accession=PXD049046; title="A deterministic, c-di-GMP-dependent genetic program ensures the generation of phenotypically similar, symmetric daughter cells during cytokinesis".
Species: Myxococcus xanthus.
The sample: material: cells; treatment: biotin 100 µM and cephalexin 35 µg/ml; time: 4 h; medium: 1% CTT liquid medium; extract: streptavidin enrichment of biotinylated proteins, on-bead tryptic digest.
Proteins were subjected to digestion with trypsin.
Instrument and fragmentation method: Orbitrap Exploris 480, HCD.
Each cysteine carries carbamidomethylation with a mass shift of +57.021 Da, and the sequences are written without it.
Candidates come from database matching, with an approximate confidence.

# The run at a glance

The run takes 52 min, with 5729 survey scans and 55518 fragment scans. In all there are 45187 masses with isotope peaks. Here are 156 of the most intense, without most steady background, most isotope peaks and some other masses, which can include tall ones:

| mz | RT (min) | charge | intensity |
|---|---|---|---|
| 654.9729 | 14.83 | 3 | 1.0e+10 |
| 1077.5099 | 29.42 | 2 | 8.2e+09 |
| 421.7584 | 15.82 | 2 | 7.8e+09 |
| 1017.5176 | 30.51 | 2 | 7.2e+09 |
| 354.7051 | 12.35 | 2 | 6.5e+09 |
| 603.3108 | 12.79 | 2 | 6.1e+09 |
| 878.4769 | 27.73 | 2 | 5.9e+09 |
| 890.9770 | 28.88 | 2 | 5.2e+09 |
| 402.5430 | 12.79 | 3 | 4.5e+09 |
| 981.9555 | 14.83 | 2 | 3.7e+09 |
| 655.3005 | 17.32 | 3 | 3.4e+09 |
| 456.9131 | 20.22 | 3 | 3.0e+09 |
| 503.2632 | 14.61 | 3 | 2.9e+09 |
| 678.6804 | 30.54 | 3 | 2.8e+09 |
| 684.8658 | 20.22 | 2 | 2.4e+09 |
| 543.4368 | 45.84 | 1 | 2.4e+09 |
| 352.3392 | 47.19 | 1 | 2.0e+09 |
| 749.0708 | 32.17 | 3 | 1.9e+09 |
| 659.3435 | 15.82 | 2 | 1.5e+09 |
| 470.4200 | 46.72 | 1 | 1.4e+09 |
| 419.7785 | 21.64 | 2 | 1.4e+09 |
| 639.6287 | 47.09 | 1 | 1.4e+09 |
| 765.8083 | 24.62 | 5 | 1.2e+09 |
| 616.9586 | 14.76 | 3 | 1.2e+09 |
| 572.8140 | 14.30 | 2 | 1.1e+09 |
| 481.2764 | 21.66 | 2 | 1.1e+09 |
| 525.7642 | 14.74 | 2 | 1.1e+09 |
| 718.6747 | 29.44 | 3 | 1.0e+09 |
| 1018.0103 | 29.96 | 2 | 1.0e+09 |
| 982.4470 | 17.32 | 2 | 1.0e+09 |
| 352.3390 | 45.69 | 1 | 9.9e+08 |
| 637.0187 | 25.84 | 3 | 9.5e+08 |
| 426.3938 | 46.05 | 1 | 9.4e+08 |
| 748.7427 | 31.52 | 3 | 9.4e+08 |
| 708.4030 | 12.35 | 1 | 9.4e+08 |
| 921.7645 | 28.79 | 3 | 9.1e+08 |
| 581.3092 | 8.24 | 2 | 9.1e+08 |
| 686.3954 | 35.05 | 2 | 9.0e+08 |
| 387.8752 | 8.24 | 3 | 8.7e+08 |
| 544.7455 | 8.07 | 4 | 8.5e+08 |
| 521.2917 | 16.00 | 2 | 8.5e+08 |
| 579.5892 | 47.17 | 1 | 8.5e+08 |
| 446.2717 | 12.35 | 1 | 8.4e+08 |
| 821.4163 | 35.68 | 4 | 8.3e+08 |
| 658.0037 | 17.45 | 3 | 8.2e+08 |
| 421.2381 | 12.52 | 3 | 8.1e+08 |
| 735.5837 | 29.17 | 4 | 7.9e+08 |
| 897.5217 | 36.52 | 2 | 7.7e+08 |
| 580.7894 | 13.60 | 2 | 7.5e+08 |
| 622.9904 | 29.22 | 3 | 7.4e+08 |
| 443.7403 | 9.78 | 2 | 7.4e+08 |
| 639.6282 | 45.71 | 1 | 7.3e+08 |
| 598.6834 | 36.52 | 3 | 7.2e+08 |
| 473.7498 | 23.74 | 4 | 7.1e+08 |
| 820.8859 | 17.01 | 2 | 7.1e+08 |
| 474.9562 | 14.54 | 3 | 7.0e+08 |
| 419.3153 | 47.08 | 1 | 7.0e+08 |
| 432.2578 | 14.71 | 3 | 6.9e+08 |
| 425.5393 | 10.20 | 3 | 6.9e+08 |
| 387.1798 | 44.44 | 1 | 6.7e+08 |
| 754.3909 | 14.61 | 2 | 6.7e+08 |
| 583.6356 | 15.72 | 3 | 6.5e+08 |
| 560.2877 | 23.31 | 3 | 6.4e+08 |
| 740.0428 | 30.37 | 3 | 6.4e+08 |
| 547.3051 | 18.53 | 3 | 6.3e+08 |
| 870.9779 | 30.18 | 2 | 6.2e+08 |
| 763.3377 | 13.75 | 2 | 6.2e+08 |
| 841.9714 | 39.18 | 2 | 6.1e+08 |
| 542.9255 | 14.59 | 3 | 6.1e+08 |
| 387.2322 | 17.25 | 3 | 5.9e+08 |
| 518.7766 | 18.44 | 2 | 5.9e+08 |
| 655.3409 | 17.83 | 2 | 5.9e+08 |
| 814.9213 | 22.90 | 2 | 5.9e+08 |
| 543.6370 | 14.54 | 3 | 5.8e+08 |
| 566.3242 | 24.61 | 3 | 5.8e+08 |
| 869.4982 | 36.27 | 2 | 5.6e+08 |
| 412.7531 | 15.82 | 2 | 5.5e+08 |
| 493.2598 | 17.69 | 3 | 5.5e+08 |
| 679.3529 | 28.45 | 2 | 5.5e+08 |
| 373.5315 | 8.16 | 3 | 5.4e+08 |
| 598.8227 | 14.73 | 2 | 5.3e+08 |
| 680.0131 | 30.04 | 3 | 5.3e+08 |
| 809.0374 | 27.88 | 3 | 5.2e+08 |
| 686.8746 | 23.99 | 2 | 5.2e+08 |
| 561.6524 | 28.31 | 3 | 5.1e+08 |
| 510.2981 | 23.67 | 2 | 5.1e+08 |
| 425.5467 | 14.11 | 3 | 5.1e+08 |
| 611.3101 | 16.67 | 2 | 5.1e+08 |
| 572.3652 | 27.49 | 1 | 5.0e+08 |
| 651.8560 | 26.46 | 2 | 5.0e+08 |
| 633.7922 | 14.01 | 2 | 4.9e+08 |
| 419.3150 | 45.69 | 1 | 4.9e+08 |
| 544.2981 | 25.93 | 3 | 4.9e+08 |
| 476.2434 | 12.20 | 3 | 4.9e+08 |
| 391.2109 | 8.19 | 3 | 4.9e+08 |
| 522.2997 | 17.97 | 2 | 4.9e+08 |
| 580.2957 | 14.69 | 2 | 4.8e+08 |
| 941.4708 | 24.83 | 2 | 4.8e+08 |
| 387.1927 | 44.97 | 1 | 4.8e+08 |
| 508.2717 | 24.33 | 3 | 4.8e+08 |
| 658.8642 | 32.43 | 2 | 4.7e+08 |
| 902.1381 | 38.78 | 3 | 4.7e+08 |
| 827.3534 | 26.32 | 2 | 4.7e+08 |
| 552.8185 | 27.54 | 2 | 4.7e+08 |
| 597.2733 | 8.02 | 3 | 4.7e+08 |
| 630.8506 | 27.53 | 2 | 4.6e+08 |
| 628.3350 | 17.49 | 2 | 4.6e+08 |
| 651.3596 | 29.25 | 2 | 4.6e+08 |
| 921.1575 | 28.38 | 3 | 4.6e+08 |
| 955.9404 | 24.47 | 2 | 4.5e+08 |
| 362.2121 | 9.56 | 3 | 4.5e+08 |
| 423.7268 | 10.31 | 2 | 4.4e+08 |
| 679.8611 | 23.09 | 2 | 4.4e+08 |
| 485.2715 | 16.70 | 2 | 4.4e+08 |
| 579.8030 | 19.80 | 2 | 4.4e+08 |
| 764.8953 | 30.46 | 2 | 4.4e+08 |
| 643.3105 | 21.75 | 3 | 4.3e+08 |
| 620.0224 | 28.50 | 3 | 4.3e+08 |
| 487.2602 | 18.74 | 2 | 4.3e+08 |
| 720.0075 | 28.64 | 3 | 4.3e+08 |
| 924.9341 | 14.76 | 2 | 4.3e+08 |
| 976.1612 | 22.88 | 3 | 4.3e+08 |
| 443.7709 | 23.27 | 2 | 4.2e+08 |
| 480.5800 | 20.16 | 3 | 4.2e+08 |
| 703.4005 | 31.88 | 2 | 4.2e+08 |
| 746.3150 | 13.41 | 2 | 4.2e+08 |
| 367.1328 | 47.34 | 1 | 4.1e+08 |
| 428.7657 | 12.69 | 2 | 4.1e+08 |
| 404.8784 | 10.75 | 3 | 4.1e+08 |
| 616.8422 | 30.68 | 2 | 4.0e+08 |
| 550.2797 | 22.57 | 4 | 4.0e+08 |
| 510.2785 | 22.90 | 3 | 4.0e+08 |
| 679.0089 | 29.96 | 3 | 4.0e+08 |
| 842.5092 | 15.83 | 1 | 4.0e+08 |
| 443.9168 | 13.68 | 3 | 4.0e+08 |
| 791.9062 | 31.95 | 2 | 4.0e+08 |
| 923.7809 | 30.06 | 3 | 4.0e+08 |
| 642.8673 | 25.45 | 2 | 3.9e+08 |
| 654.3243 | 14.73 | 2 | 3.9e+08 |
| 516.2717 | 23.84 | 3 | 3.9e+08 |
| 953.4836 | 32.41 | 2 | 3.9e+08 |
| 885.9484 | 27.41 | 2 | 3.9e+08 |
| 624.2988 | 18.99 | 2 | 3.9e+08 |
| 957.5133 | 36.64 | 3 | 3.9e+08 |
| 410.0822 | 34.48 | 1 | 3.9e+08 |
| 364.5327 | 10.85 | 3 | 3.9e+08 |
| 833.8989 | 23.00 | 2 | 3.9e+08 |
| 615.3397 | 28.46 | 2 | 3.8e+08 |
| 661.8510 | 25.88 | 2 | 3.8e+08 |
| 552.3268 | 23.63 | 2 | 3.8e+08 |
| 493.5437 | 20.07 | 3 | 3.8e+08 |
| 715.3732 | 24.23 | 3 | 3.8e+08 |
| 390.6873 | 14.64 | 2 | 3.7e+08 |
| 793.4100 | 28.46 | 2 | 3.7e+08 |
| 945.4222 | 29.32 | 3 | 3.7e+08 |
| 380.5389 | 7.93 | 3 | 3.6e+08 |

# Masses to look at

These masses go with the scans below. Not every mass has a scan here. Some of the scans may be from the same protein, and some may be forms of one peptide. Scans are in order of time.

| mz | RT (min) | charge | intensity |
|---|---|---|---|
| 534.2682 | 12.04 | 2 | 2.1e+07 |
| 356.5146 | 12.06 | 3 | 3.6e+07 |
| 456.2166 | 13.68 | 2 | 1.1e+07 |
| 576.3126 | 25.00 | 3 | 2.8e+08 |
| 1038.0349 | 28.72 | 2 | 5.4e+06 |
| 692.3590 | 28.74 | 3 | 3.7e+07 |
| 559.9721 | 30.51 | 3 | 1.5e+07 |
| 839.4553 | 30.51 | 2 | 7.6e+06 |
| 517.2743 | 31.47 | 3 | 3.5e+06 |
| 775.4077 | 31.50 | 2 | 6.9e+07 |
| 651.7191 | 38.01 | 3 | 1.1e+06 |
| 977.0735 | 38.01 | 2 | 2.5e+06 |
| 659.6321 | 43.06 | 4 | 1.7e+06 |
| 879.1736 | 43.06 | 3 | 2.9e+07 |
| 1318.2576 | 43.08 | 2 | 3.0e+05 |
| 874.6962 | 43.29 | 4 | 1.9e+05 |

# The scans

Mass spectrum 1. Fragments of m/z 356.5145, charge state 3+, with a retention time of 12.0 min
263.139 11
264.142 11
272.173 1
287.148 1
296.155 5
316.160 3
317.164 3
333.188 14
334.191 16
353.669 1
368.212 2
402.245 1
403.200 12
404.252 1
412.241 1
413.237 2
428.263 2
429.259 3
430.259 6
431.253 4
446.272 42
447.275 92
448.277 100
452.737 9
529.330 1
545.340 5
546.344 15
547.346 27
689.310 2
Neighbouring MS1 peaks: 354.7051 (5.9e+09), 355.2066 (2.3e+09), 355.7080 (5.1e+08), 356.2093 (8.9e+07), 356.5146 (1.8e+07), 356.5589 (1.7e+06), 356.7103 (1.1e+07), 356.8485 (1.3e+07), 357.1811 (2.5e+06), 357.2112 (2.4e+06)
Peaks accounted for:
263.139	b2
287.148	y4-H2O 2+
296.155	y4 2+
353.669	y5 2+
403.200	y6 2+
452.737	y7 2+
689.310	y5-NH3
Best candidate: YVVDEMRR
Est. probability: 90%
From: Phosphoglucosamine mutase (glmM, Q1D498)

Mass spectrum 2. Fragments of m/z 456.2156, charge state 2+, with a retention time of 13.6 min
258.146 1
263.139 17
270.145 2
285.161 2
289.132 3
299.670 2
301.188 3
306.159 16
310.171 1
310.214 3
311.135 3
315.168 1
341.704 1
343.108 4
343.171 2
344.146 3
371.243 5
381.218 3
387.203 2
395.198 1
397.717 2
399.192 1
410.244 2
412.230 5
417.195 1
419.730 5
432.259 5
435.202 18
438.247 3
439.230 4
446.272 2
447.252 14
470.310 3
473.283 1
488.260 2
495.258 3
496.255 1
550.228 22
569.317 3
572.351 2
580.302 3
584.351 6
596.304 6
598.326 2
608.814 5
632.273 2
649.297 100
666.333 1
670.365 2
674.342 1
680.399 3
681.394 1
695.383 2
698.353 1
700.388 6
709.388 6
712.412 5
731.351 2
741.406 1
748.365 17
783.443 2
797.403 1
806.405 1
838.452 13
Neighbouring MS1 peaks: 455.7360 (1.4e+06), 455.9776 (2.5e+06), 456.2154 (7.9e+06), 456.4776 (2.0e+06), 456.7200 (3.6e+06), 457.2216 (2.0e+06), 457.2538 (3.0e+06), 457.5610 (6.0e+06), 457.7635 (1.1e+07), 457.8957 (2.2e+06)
Peaks accounted for:
263.139	b2
289.132	y2-NH3
306.159	y2
344.146	int VDE
417.195	y3-H2O
435.202	y3
550.228	y4
632.273	y5-NH3
649.297	y5
748.365	y6
Best candidate: YVVDEMR
Est. probability: 90%
From: Phosphoglucosamine mutase (glmM, Q1D498)
Likely co-fragmented peptide: SNLTNFSK/2 at m/z 455.73, with b3 315.168, y4 495.258, y5 596.304, y6 709.388

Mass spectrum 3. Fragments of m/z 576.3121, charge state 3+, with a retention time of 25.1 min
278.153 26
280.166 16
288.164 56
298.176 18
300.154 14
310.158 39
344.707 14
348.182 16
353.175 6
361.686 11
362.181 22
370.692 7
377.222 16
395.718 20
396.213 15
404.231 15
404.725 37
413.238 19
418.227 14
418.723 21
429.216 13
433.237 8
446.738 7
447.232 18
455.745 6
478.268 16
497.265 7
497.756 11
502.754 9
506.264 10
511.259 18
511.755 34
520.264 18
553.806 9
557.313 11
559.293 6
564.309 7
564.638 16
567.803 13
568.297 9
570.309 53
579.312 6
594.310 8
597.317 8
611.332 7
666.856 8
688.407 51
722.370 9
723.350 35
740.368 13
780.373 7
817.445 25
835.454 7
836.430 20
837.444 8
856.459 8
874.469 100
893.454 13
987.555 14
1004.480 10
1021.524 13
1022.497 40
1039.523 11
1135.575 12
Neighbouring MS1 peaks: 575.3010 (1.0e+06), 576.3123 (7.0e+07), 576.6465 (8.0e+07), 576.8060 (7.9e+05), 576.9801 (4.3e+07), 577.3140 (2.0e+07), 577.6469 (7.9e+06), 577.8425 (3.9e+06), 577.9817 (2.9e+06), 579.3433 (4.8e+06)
Peaks accounted for:
278.153	y2
280.166	int PTV-H2O
288.164	y5 2+
298.176	int PTV
300.154	int ELG
344.707	y6 2+
361.686	b4-H2O 2+
362.181	b4-NH3 2+
370.692	b4 2+
377.222	y3
413.238	int LGEL
418.227	b5-H2O 2+
418.723	b5-NH3 2+
429.216	int PTVM
446.738	b6-H2O 2+
447.232	b6-NH3 2+
455.745	b6 2+
478.268	y4
511.259	b7-H2O 2+
511.755	b7-NH3 2+
520.264	b7 2+
557.313	y5-H2O
567.803	b8-H2O 2+
568.297	b8-NH3 2+
570.309	precursor-H2O 3+
594.310	b3-NH3
611.332	b3
666.856	b10-H2O 2+
688.407	y6
722.370	b4-H2O
723.350	b4-NH3
740.368	b4
817.445	y7
835.454	b5-H2O
836.430	b5-NH3
856.459	y8-H2O
874.469	y8
893.454	b6-NH3
987.555	y9
1022.497	b7-NH3
1039.523	b7
1135.575	b8-NH3
Best candidate: QKK[Biotin]ELGELPTVMK
Est. probability: 60%
Runners-up: QK[Biotin]KELGELPTVMK (confidence 30%)
Too few site-determining ions to place the modification firmly.
From: Phosphoglucosamine mutase (glmM, Q1D498)

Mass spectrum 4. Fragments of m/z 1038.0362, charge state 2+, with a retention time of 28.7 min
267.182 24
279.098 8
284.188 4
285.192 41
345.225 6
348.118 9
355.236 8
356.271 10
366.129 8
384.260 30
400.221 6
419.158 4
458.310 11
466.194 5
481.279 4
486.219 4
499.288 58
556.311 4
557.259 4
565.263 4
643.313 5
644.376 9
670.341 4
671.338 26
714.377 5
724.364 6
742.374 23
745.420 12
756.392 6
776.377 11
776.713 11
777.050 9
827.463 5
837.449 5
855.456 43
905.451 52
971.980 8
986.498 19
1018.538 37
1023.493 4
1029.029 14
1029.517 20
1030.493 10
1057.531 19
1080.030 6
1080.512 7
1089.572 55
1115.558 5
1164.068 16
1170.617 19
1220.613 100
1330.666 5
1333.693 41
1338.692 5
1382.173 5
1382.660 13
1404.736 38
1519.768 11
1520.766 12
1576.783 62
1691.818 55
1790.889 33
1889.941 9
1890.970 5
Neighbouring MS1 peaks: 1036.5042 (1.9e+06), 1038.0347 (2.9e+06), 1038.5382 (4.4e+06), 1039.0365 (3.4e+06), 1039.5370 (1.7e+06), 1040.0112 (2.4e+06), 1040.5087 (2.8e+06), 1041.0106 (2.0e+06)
Peaks accounted for:
267.182	b3-H2O
285.192	b3
345.225	y3
384.260	b4
458.310	y4
481.279	b5-H2O
499.288	b5
556.311	b6
644.376	y6
671.338	b7
714.377	a8
724.364	b8-H2O
742.374	b8
745.420	y7
827.463	a9
837.449	b9-H2O
855.456	b9
905.451	y8
986.498	b10
1018.538	y9
1029.029	precursor-H2O 2+
1029.517	precursor-NH3 2+
1057.531	b11
1089.572	y10
1170.617	b12
1220.613	y11
1333.693	y12
1404.736	y13
1519.768	y14
1520.766	y14 isotope
1576.783	y15
1691.818	y16
1790.889	y17
1889.941	y18
Best candidate: GKVVDGDAIMAICTGELVAR
Est. probability: 99%
From: Phosphoglucosamine mutase (glmM, Q1D498)

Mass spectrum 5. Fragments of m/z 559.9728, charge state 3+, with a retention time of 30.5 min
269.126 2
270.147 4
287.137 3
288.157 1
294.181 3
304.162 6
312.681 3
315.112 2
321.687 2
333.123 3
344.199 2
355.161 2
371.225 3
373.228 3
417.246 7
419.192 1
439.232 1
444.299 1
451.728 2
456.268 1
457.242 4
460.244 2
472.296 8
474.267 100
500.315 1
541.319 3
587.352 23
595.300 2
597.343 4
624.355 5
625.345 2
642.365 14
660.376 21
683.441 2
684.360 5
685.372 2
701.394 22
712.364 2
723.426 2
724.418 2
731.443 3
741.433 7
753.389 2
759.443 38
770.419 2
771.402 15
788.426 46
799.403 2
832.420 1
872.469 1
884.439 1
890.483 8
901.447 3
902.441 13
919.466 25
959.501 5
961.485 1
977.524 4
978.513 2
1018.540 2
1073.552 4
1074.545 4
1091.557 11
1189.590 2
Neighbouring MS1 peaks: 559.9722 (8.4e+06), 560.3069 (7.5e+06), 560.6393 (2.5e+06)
Peaks accounted for:
270.147	int VST-H2O
287.137	y2-NH3
288.157	int VST
294.181	y5 2+
304.162	y2
315.112	int MSN-H2O
321.687	b6-H2O 2+
333.123	int MSN
344.199	int MLV
373.228	b3
417.246	y3
444.299	a4
451.728	y8-NH3 2+
457.242	y4-NH3
472.296	b4
474.267	y4
541.319	b5-H2O
587.352	y5
595.300	y11-NH3 2+
642.365	b6-H2O
660.376	b6
701.394	y6
741.433	b7-H2O
759.443	b7
770.419	y7-H2O
771.402	y7-NH3
788.426	y7
872.469	b8-H2O
890.483	b8
902.441	y8-NH3
919.466	y8
959.501	b9-H2O
977.524	b9
1018.540	y9
1073.552	b10-H2O
1091.557	b10
1189.590	y11-NH3
Best candidate: KMLVSTVMSNIGLER
Est. probability: 99%
From: Phosphoglucosamine mutase (glmM, Q1D498)

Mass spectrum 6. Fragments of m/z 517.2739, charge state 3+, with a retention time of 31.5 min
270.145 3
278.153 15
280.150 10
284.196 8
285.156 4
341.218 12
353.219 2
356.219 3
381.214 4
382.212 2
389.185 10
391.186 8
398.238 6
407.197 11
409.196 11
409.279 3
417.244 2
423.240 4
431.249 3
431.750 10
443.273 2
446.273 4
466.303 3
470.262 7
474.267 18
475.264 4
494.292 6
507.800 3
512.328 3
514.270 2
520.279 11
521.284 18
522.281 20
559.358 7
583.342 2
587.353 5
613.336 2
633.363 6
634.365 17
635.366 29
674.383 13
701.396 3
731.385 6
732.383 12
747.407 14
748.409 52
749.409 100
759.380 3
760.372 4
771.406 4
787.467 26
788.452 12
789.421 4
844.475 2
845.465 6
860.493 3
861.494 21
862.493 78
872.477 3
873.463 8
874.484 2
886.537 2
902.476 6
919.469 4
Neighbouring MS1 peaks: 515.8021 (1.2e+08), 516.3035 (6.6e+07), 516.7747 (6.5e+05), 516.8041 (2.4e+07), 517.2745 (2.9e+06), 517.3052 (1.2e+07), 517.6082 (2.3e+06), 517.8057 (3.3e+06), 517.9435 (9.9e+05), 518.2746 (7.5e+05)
Compared with scan 5, this peptide measures about 128.10 Da lighter. Recurring here: that scan's y3, y4, y5, y6 and y8.
Peaks accounted for:
417.244	y3
474.267	y4
514.270	b5-H2O
587.353	y5
613.336	b6-H2O
701.396	y6
771.406	y7-NH3
919.469	y8
Best candidate: MLVSTVMSNIGLER
Est. probability: 90%
From: Phosphoglucosamine mutase (glmM, Q1D498)
Likely co-fragmented peptide: GLINLIEMK/2 at m/z 515.80, with y2 278.153, b3 284.196, b4 398.238, y3 407.197, y4 520.279, y5 633.363, y6 747.407, y7 860.493

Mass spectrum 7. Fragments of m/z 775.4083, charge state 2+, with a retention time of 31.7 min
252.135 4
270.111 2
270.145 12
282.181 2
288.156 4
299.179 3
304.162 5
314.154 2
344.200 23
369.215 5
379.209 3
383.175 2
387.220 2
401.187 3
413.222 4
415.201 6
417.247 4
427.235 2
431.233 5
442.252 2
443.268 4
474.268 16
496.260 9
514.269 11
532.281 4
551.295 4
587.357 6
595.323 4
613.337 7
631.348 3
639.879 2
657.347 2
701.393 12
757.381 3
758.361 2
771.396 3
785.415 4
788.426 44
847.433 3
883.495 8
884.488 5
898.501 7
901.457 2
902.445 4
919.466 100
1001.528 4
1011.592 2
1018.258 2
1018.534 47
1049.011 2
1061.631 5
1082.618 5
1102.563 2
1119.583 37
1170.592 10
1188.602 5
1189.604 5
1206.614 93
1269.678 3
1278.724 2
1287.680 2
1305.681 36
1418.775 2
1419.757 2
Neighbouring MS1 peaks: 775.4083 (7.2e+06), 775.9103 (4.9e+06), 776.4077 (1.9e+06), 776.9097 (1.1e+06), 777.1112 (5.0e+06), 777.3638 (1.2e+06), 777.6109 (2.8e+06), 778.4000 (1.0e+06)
Same neutral mass as scan 6, in a different charge state and at about the same time. Recurring here: scan 6's y3, y4, y5, y6 and y8.
Peaks accounted for:
270.145	int VST-H2O
288.156	int VST
304.162	y2
344.200	b3
413.222	b4-H2O
417.247	y3
431.233	b4
474.268	y4
514.269	b5-H2O
532.281	b5
551.295	y10-H2O 2+
587.357	y5
613.337	b6-H2O
631.348	b6
701.393	y6
771.396	y7-NH3
788.426	y7
901.457	y8-H2O
902.445	y8-NH3
919.466	y8
1018.534	y9
1102.563	y10-NH3
1119.583	y10
1188.602	y11-H2O
1189.604	y11-H2O isotope
1206.614	y11
1287.680	y12-H2O
1305.681	y12
1418.775	y13
Best candidate: MLVSTVMSNIGLER
Est. probability: 99%
From: Phosphoglucosamine mutase (glmM, Q1D498)

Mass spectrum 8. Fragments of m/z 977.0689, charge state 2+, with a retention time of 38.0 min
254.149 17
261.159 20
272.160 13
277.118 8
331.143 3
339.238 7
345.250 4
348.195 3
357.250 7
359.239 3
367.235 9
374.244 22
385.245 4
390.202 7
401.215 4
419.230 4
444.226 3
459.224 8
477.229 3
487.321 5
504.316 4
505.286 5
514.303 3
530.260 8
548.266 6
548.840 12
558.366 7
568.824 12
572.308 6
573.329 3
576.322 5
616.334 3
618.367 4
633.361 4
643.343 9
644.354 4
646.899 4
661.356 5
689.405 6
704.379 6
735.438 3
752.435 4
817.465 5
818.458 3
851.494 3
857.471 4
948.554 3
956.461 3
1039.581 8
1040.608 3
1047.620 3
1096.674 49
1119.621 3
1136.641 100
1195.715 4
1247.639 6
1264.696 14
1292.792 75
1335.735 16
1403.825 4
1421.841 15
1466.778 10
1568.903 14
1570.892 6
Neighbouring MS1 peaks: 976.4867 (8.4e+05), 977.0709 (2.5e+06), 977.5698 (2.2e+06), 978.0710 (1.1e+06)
Peaks accounted for:
254.149	b3-H2O
272.160	b3
345.250	y3
357.250	a4
367.235	b4-H2O
385.245	b4
390.202	int IFE
419.230	int ASIF
514.303	b5-H2O
548.840	y10 2+
558.366	y5
633.361	a6
643.343	b6-H2O
646.899	y12 2+
661.356	b6
857.471	b8
1096.674	y10
1292.792	y12
1403.825	y13-H2O
1421.841	y13
1568.903	y14
Best candidate: LASIFEPVPQTLVNVVVK
Est. probability: 90%
From: Phosphoglucosamine mutase (glmM, Q1D498)

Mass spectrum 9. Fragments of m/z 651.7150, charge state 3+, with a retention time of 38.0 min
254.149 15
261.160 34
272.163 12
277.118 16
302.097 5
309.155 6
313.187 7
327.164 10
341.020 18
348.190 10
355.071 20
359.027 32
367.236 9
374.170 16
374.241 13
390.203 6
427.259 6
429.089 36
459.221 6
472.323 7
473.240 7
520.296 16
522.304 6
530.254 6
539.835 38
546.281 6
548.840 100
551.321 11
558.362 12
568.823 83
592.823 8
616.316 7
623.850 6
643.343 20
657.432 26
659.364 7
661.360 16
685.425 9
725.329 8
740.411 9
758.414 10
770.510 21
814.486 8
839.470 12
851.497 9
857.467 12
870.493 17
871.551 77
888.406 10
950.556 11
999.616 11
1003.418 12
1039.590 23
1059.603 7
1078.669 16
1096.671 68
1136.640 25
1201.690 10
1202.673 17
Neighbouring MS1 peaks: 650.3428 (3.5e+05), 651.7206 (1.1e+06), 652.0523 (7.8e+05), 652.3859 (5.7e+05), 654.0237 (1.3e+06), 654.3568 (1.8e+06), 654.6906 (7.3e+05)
Same neutral mass as scan 8, at another charge and at about the same time. Recurring here: that scan's b3, b6, b8, y5, y10 and y10 2+.
Peaks accounted for:
254.149	b3-H2O
261.160	int IF
272.163	b3
277.118	int FE
309.155	int PQT-H2O
313.187	int VNV
327.164	int PQT
348.190	int SIF
367.236	b4-H2O
374.170	int FEP
390.203	int IFE
473.240	int FEPV
539.835	y10-H2O 2+
548.840	y10 2+
558.362	y5
643.343	b6-H2O
657.432	y6
661.360	b6
740.411	b7-H2O
758.414	b7
770.510	y7
839.470	b8-H2O
857.467	b8
871.551	y8
999.616	y9
1078.669	y10-H2O
1096.671	y10
Best candidate: LASIFEPVPQTLVNVVVK
Est. probability: 99%
From: Phosphoglucosamine mutase (glmM, Q1D498)

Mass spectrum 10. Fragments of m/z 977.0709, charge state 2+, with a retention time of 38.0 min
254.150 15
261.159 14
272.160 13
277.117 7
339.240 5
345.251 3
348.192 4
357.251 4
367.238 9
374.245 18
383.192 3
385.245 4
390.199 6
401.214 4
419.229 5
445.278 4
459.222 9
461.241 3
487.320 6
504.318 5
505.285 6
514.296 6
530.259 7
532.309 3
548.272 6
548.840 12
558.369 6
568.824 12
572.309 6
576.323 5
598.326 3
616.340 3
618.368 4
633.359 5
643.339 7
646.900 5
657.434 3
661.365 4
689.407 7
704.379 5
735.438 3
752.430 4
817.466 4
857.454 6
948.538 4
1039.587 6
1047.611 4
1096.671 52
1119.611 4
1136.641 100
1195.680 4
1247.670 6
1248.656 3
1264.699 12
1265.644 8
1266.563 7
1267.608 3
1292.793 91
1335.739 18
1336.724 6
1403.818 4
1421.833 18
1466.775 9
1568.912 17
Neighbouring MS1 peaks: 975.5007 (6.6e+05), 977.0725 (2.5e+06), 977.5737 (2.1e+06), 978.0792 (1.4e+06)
The same precursor as scan 8 and at about the same time. Shared peaks include that scan's y3, y5, y10, y10 2+, y12, y12 2+, y13 and y14.
Peaks accounted for:
254.150	b3-H2O
261.159	int IF
272.160	b3
277.117	int FE
345.251	y3
348.192	int SIF
357.251	a4
367.238	b4-H2O
385.245	b4
390.199	int IFE
419.229	int ASIF
504.318	a5
514.296	b5-H2O
532.309	b5
548.840	y10 2+
558.369	y5
633.359	a6
643.339	b6-H2O
646.900	y12 2+
657.434	y6
661.365	b6
1096.671	y10
1292.793	y12
1403.818	y13-H2O
1421.833	y13
1568.912	y14
Best candidate: LASIFEPVPQTLVNVVVK
Est. probability: 90%
From: Phosphoglucosamine mutase (glmM, Q1D498)

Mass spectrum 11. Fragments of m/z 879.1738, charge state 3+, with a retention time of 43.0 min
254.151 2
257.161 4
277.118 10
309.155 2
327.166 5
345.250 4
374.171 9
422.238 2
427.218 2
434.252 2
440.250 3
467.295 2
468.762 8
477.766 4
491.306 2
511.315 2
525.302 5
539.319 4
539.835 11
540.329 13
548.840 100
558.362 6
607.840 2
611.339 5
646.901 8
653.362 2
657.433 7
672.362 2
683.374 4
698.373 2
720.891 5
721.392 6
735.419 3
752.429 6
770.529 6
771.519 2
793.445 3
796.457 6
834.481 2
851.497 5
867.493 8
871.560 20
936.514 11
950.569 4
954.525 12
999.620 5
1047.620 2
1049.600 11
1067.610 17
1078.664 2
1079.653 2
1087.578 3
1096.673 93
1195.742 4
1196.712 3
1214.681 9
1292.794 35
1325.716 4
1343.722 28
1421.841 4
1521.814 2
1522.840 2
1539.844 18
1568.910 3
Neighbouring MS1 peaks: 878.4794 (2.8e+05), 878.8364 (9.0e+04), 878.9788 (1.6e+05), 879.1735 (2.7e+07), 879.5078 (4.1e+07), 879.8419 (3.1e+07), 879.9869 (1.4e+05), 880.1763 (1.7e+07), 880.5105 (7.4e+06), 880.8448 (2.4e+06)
Against scan 10, the neutral mass is about 682.37 Da heavier. Recurring here: scan 10's y5, y6, y10, y10 2+, y12, y12 2+, y13 and y14. Shifted by that mass: scan 10's b3 to 954.525 (b10 here), b4 to 1067.610 (b11 here), b5 to 1214.681 (b12 here), b6 to 1343.722 (b13 here).
Peaks accounted for:
257.161	b3
277.118	int FE
309.155	int PQT-H2O
327.166	int PQT
345.250	y3
374.171	int FEP
422.238	int PVPQ
427.218	int PLSE
434.252	b9 2+
440.250	int PQTL
467.295	b5
468.762	b10-H2O 2+
477.766	b10 2+
491.306	y9-H2O 2+
525.302	b11-H2O 2+
539.319	int PQTLV
539.835	y10-H2O 2+
540.329	y10-NH3 2+
548.840	y10 2+
558.362	y5
607.840	b12 2+
611.339	int PLSELA
646.901	y12 2+
653.362	int PQTLVN
657.433	y6
672.362	b13 2+
683.374	b7
720.891	b14 2+
721.392	b14 2+ isotope
796.457	b8
867.493	b9
871.560	y8
936.514	b10-H2O
954.525	b10
999.620	y9
1049.600	b11-H2O
1067.610	b11
1078.664	y10-H2O
1079.653	y10-NH3
1096.673	y10
1195.742	y11
1214.681	b12
1292.794	y12
1325.716	b13-H2O
1343.722	b13
1421.841	y13
1539.844	b15
1568.910	y14
Best candidate: AGKPLSELASIFEPVPQTLVNVVVK
Est. probability: 99%
From: Phosphoglucosamine mutase (glmM, Q1D498)

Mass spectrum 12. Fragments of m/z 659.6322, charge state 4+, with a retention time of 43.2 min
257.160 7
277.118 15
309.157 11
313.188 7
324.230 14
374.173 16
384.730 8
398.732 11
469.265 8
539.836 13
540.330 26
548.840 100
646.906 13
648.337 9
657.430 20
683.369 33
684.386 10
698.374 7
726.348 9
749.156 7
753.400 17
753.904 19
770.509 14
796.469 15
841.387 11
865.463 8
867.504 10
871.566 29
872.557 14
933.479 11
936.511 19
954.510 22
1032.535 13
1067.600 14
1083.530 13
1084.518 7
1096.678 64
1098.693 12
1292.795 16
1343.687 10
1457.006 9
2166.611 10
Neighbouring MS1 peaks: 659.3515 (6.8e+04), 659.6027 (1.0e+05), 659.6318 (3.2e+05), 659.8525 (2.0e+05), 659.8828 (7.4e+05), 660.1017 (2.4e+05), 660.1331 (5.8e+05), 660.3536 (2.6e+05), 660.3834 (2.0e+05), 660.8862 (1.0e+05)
Same neutral mass as scan 11, in a different charge state and at about the same time. Recurring here: scan 11's b10, b11, y6, y8, y10, y10 2+, y12 and y12 2+.
Peaks accounted for:
257.160	b3
277.118	int FE
313.188	int VNV
374.173	int FEP
398.732	b8 2+
539.836	y10-H2O 2+
540.330	y10-NH3 2+
548.840	y10 2+
646.906	y12 2+
657.430	y6
683.369	b7
770.509	y7
796.469	b8
867.504	b9
871.566	y8
936.511	b10-H2O
954.510	b10
1067.600	b11
1096.678	y10
1292.795	y12
Best candidate: AGKPLSELASIFEPVPQTLVNVVVK
Est. probability: 90%
From: Phosphoglucosamine mutase (glmM, Q1D498)

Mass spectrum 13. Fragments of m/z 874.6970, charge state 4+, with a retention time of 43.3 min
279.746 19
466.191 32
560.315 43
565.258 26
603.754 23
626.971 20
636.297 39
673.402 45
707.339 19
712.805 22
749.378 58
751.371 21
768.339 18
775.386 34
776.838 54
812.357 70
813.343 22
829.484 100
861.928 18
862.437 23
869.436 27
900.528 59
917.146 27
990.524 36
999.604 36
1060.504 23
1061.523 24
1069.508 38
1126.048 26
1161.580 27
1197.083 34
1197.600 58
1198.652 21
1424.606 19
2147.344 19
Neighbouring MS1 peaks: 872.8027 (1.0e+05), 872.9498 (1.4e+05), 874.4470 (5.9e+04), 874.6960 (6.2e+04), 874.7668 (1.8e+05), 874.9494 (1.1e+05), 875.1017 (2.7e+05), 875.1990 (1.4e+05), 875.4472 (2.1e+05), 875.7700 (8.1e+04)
Peaks accounted for:
466.191	y3
565.258	y4
636.297	y5
749.378	y6
990.524	y8
1060.504	b21-H2O 2+
1069.508	b21 2+
1126.048	b22 2+
1161.580	b23 2+
1197.083	b24 2+
Best candidate: LGGEQSGHLIFLDHTTTGDGTLAALQLLAVMCR
Est. probability: 90%
From: Phosphoglucosamine mutase (glmM, Q1D498)

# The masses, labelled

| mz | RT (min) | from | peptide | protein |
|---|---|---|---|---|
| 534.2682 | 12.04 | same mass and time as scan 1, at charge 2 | YVVDEMRR | glmM |
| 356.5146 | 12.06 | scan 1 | YVVDEMRR | glmM |
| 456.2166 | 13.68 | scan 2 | YVVDEMR | glmM |
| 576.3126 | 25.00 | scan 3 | QKK[Biotin]ELGELPTVMK (site uncertain) | glmM |
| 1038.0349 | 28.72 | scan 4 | GKVVDGDAIMAICTGELVAR | glmM |
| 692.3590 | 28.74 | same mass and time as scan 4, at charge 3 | GKVVDGDAIMAICTGELVAR | glmM |
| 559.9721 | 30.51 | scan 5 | KMLVSTVMSNIGLER | glmM |
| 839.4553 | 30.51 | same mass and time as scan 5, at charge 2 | KMLVSTVMSNIGLER | glmM |
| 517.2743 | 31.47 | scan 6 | MLVSTVMSNIGLER | glmM |
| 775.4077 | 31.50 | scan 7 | MLVSTVMSNIGLER | glmM |
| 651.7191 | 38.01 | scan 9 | LASIFEPVPQTLVNVVVK | glmM |
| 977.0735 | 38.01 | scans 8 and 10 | LASIFEPVPQTLVNVVVK | glmM |
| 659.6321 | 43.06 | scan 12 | AGKPLSELASIFEPVPQTLVNVVVK | glmM |
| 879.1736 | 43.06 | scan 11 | AGKPLSELASIFEPVPQTLVNVVVK | glmM |
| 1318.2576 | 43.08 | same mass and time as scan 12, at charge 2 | AGKPLSELASIFEPVPQTLVNVVVK | glmM |
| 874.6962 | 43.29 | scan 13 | LGGEQSGHLIFLDHTTTGDGTLAALQLLAVMCR | glmM |

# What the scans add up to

- Scans 1, 2, 3, 4, 5, 6, 7, 8, 9, 10, 11, 12 and 13: 9 peptides of Phosphoglucosamine mutase (glmM, Q1D498). These scans cover residues 264-283, 289-303, 321-328 and 333-403 of its 458 residues.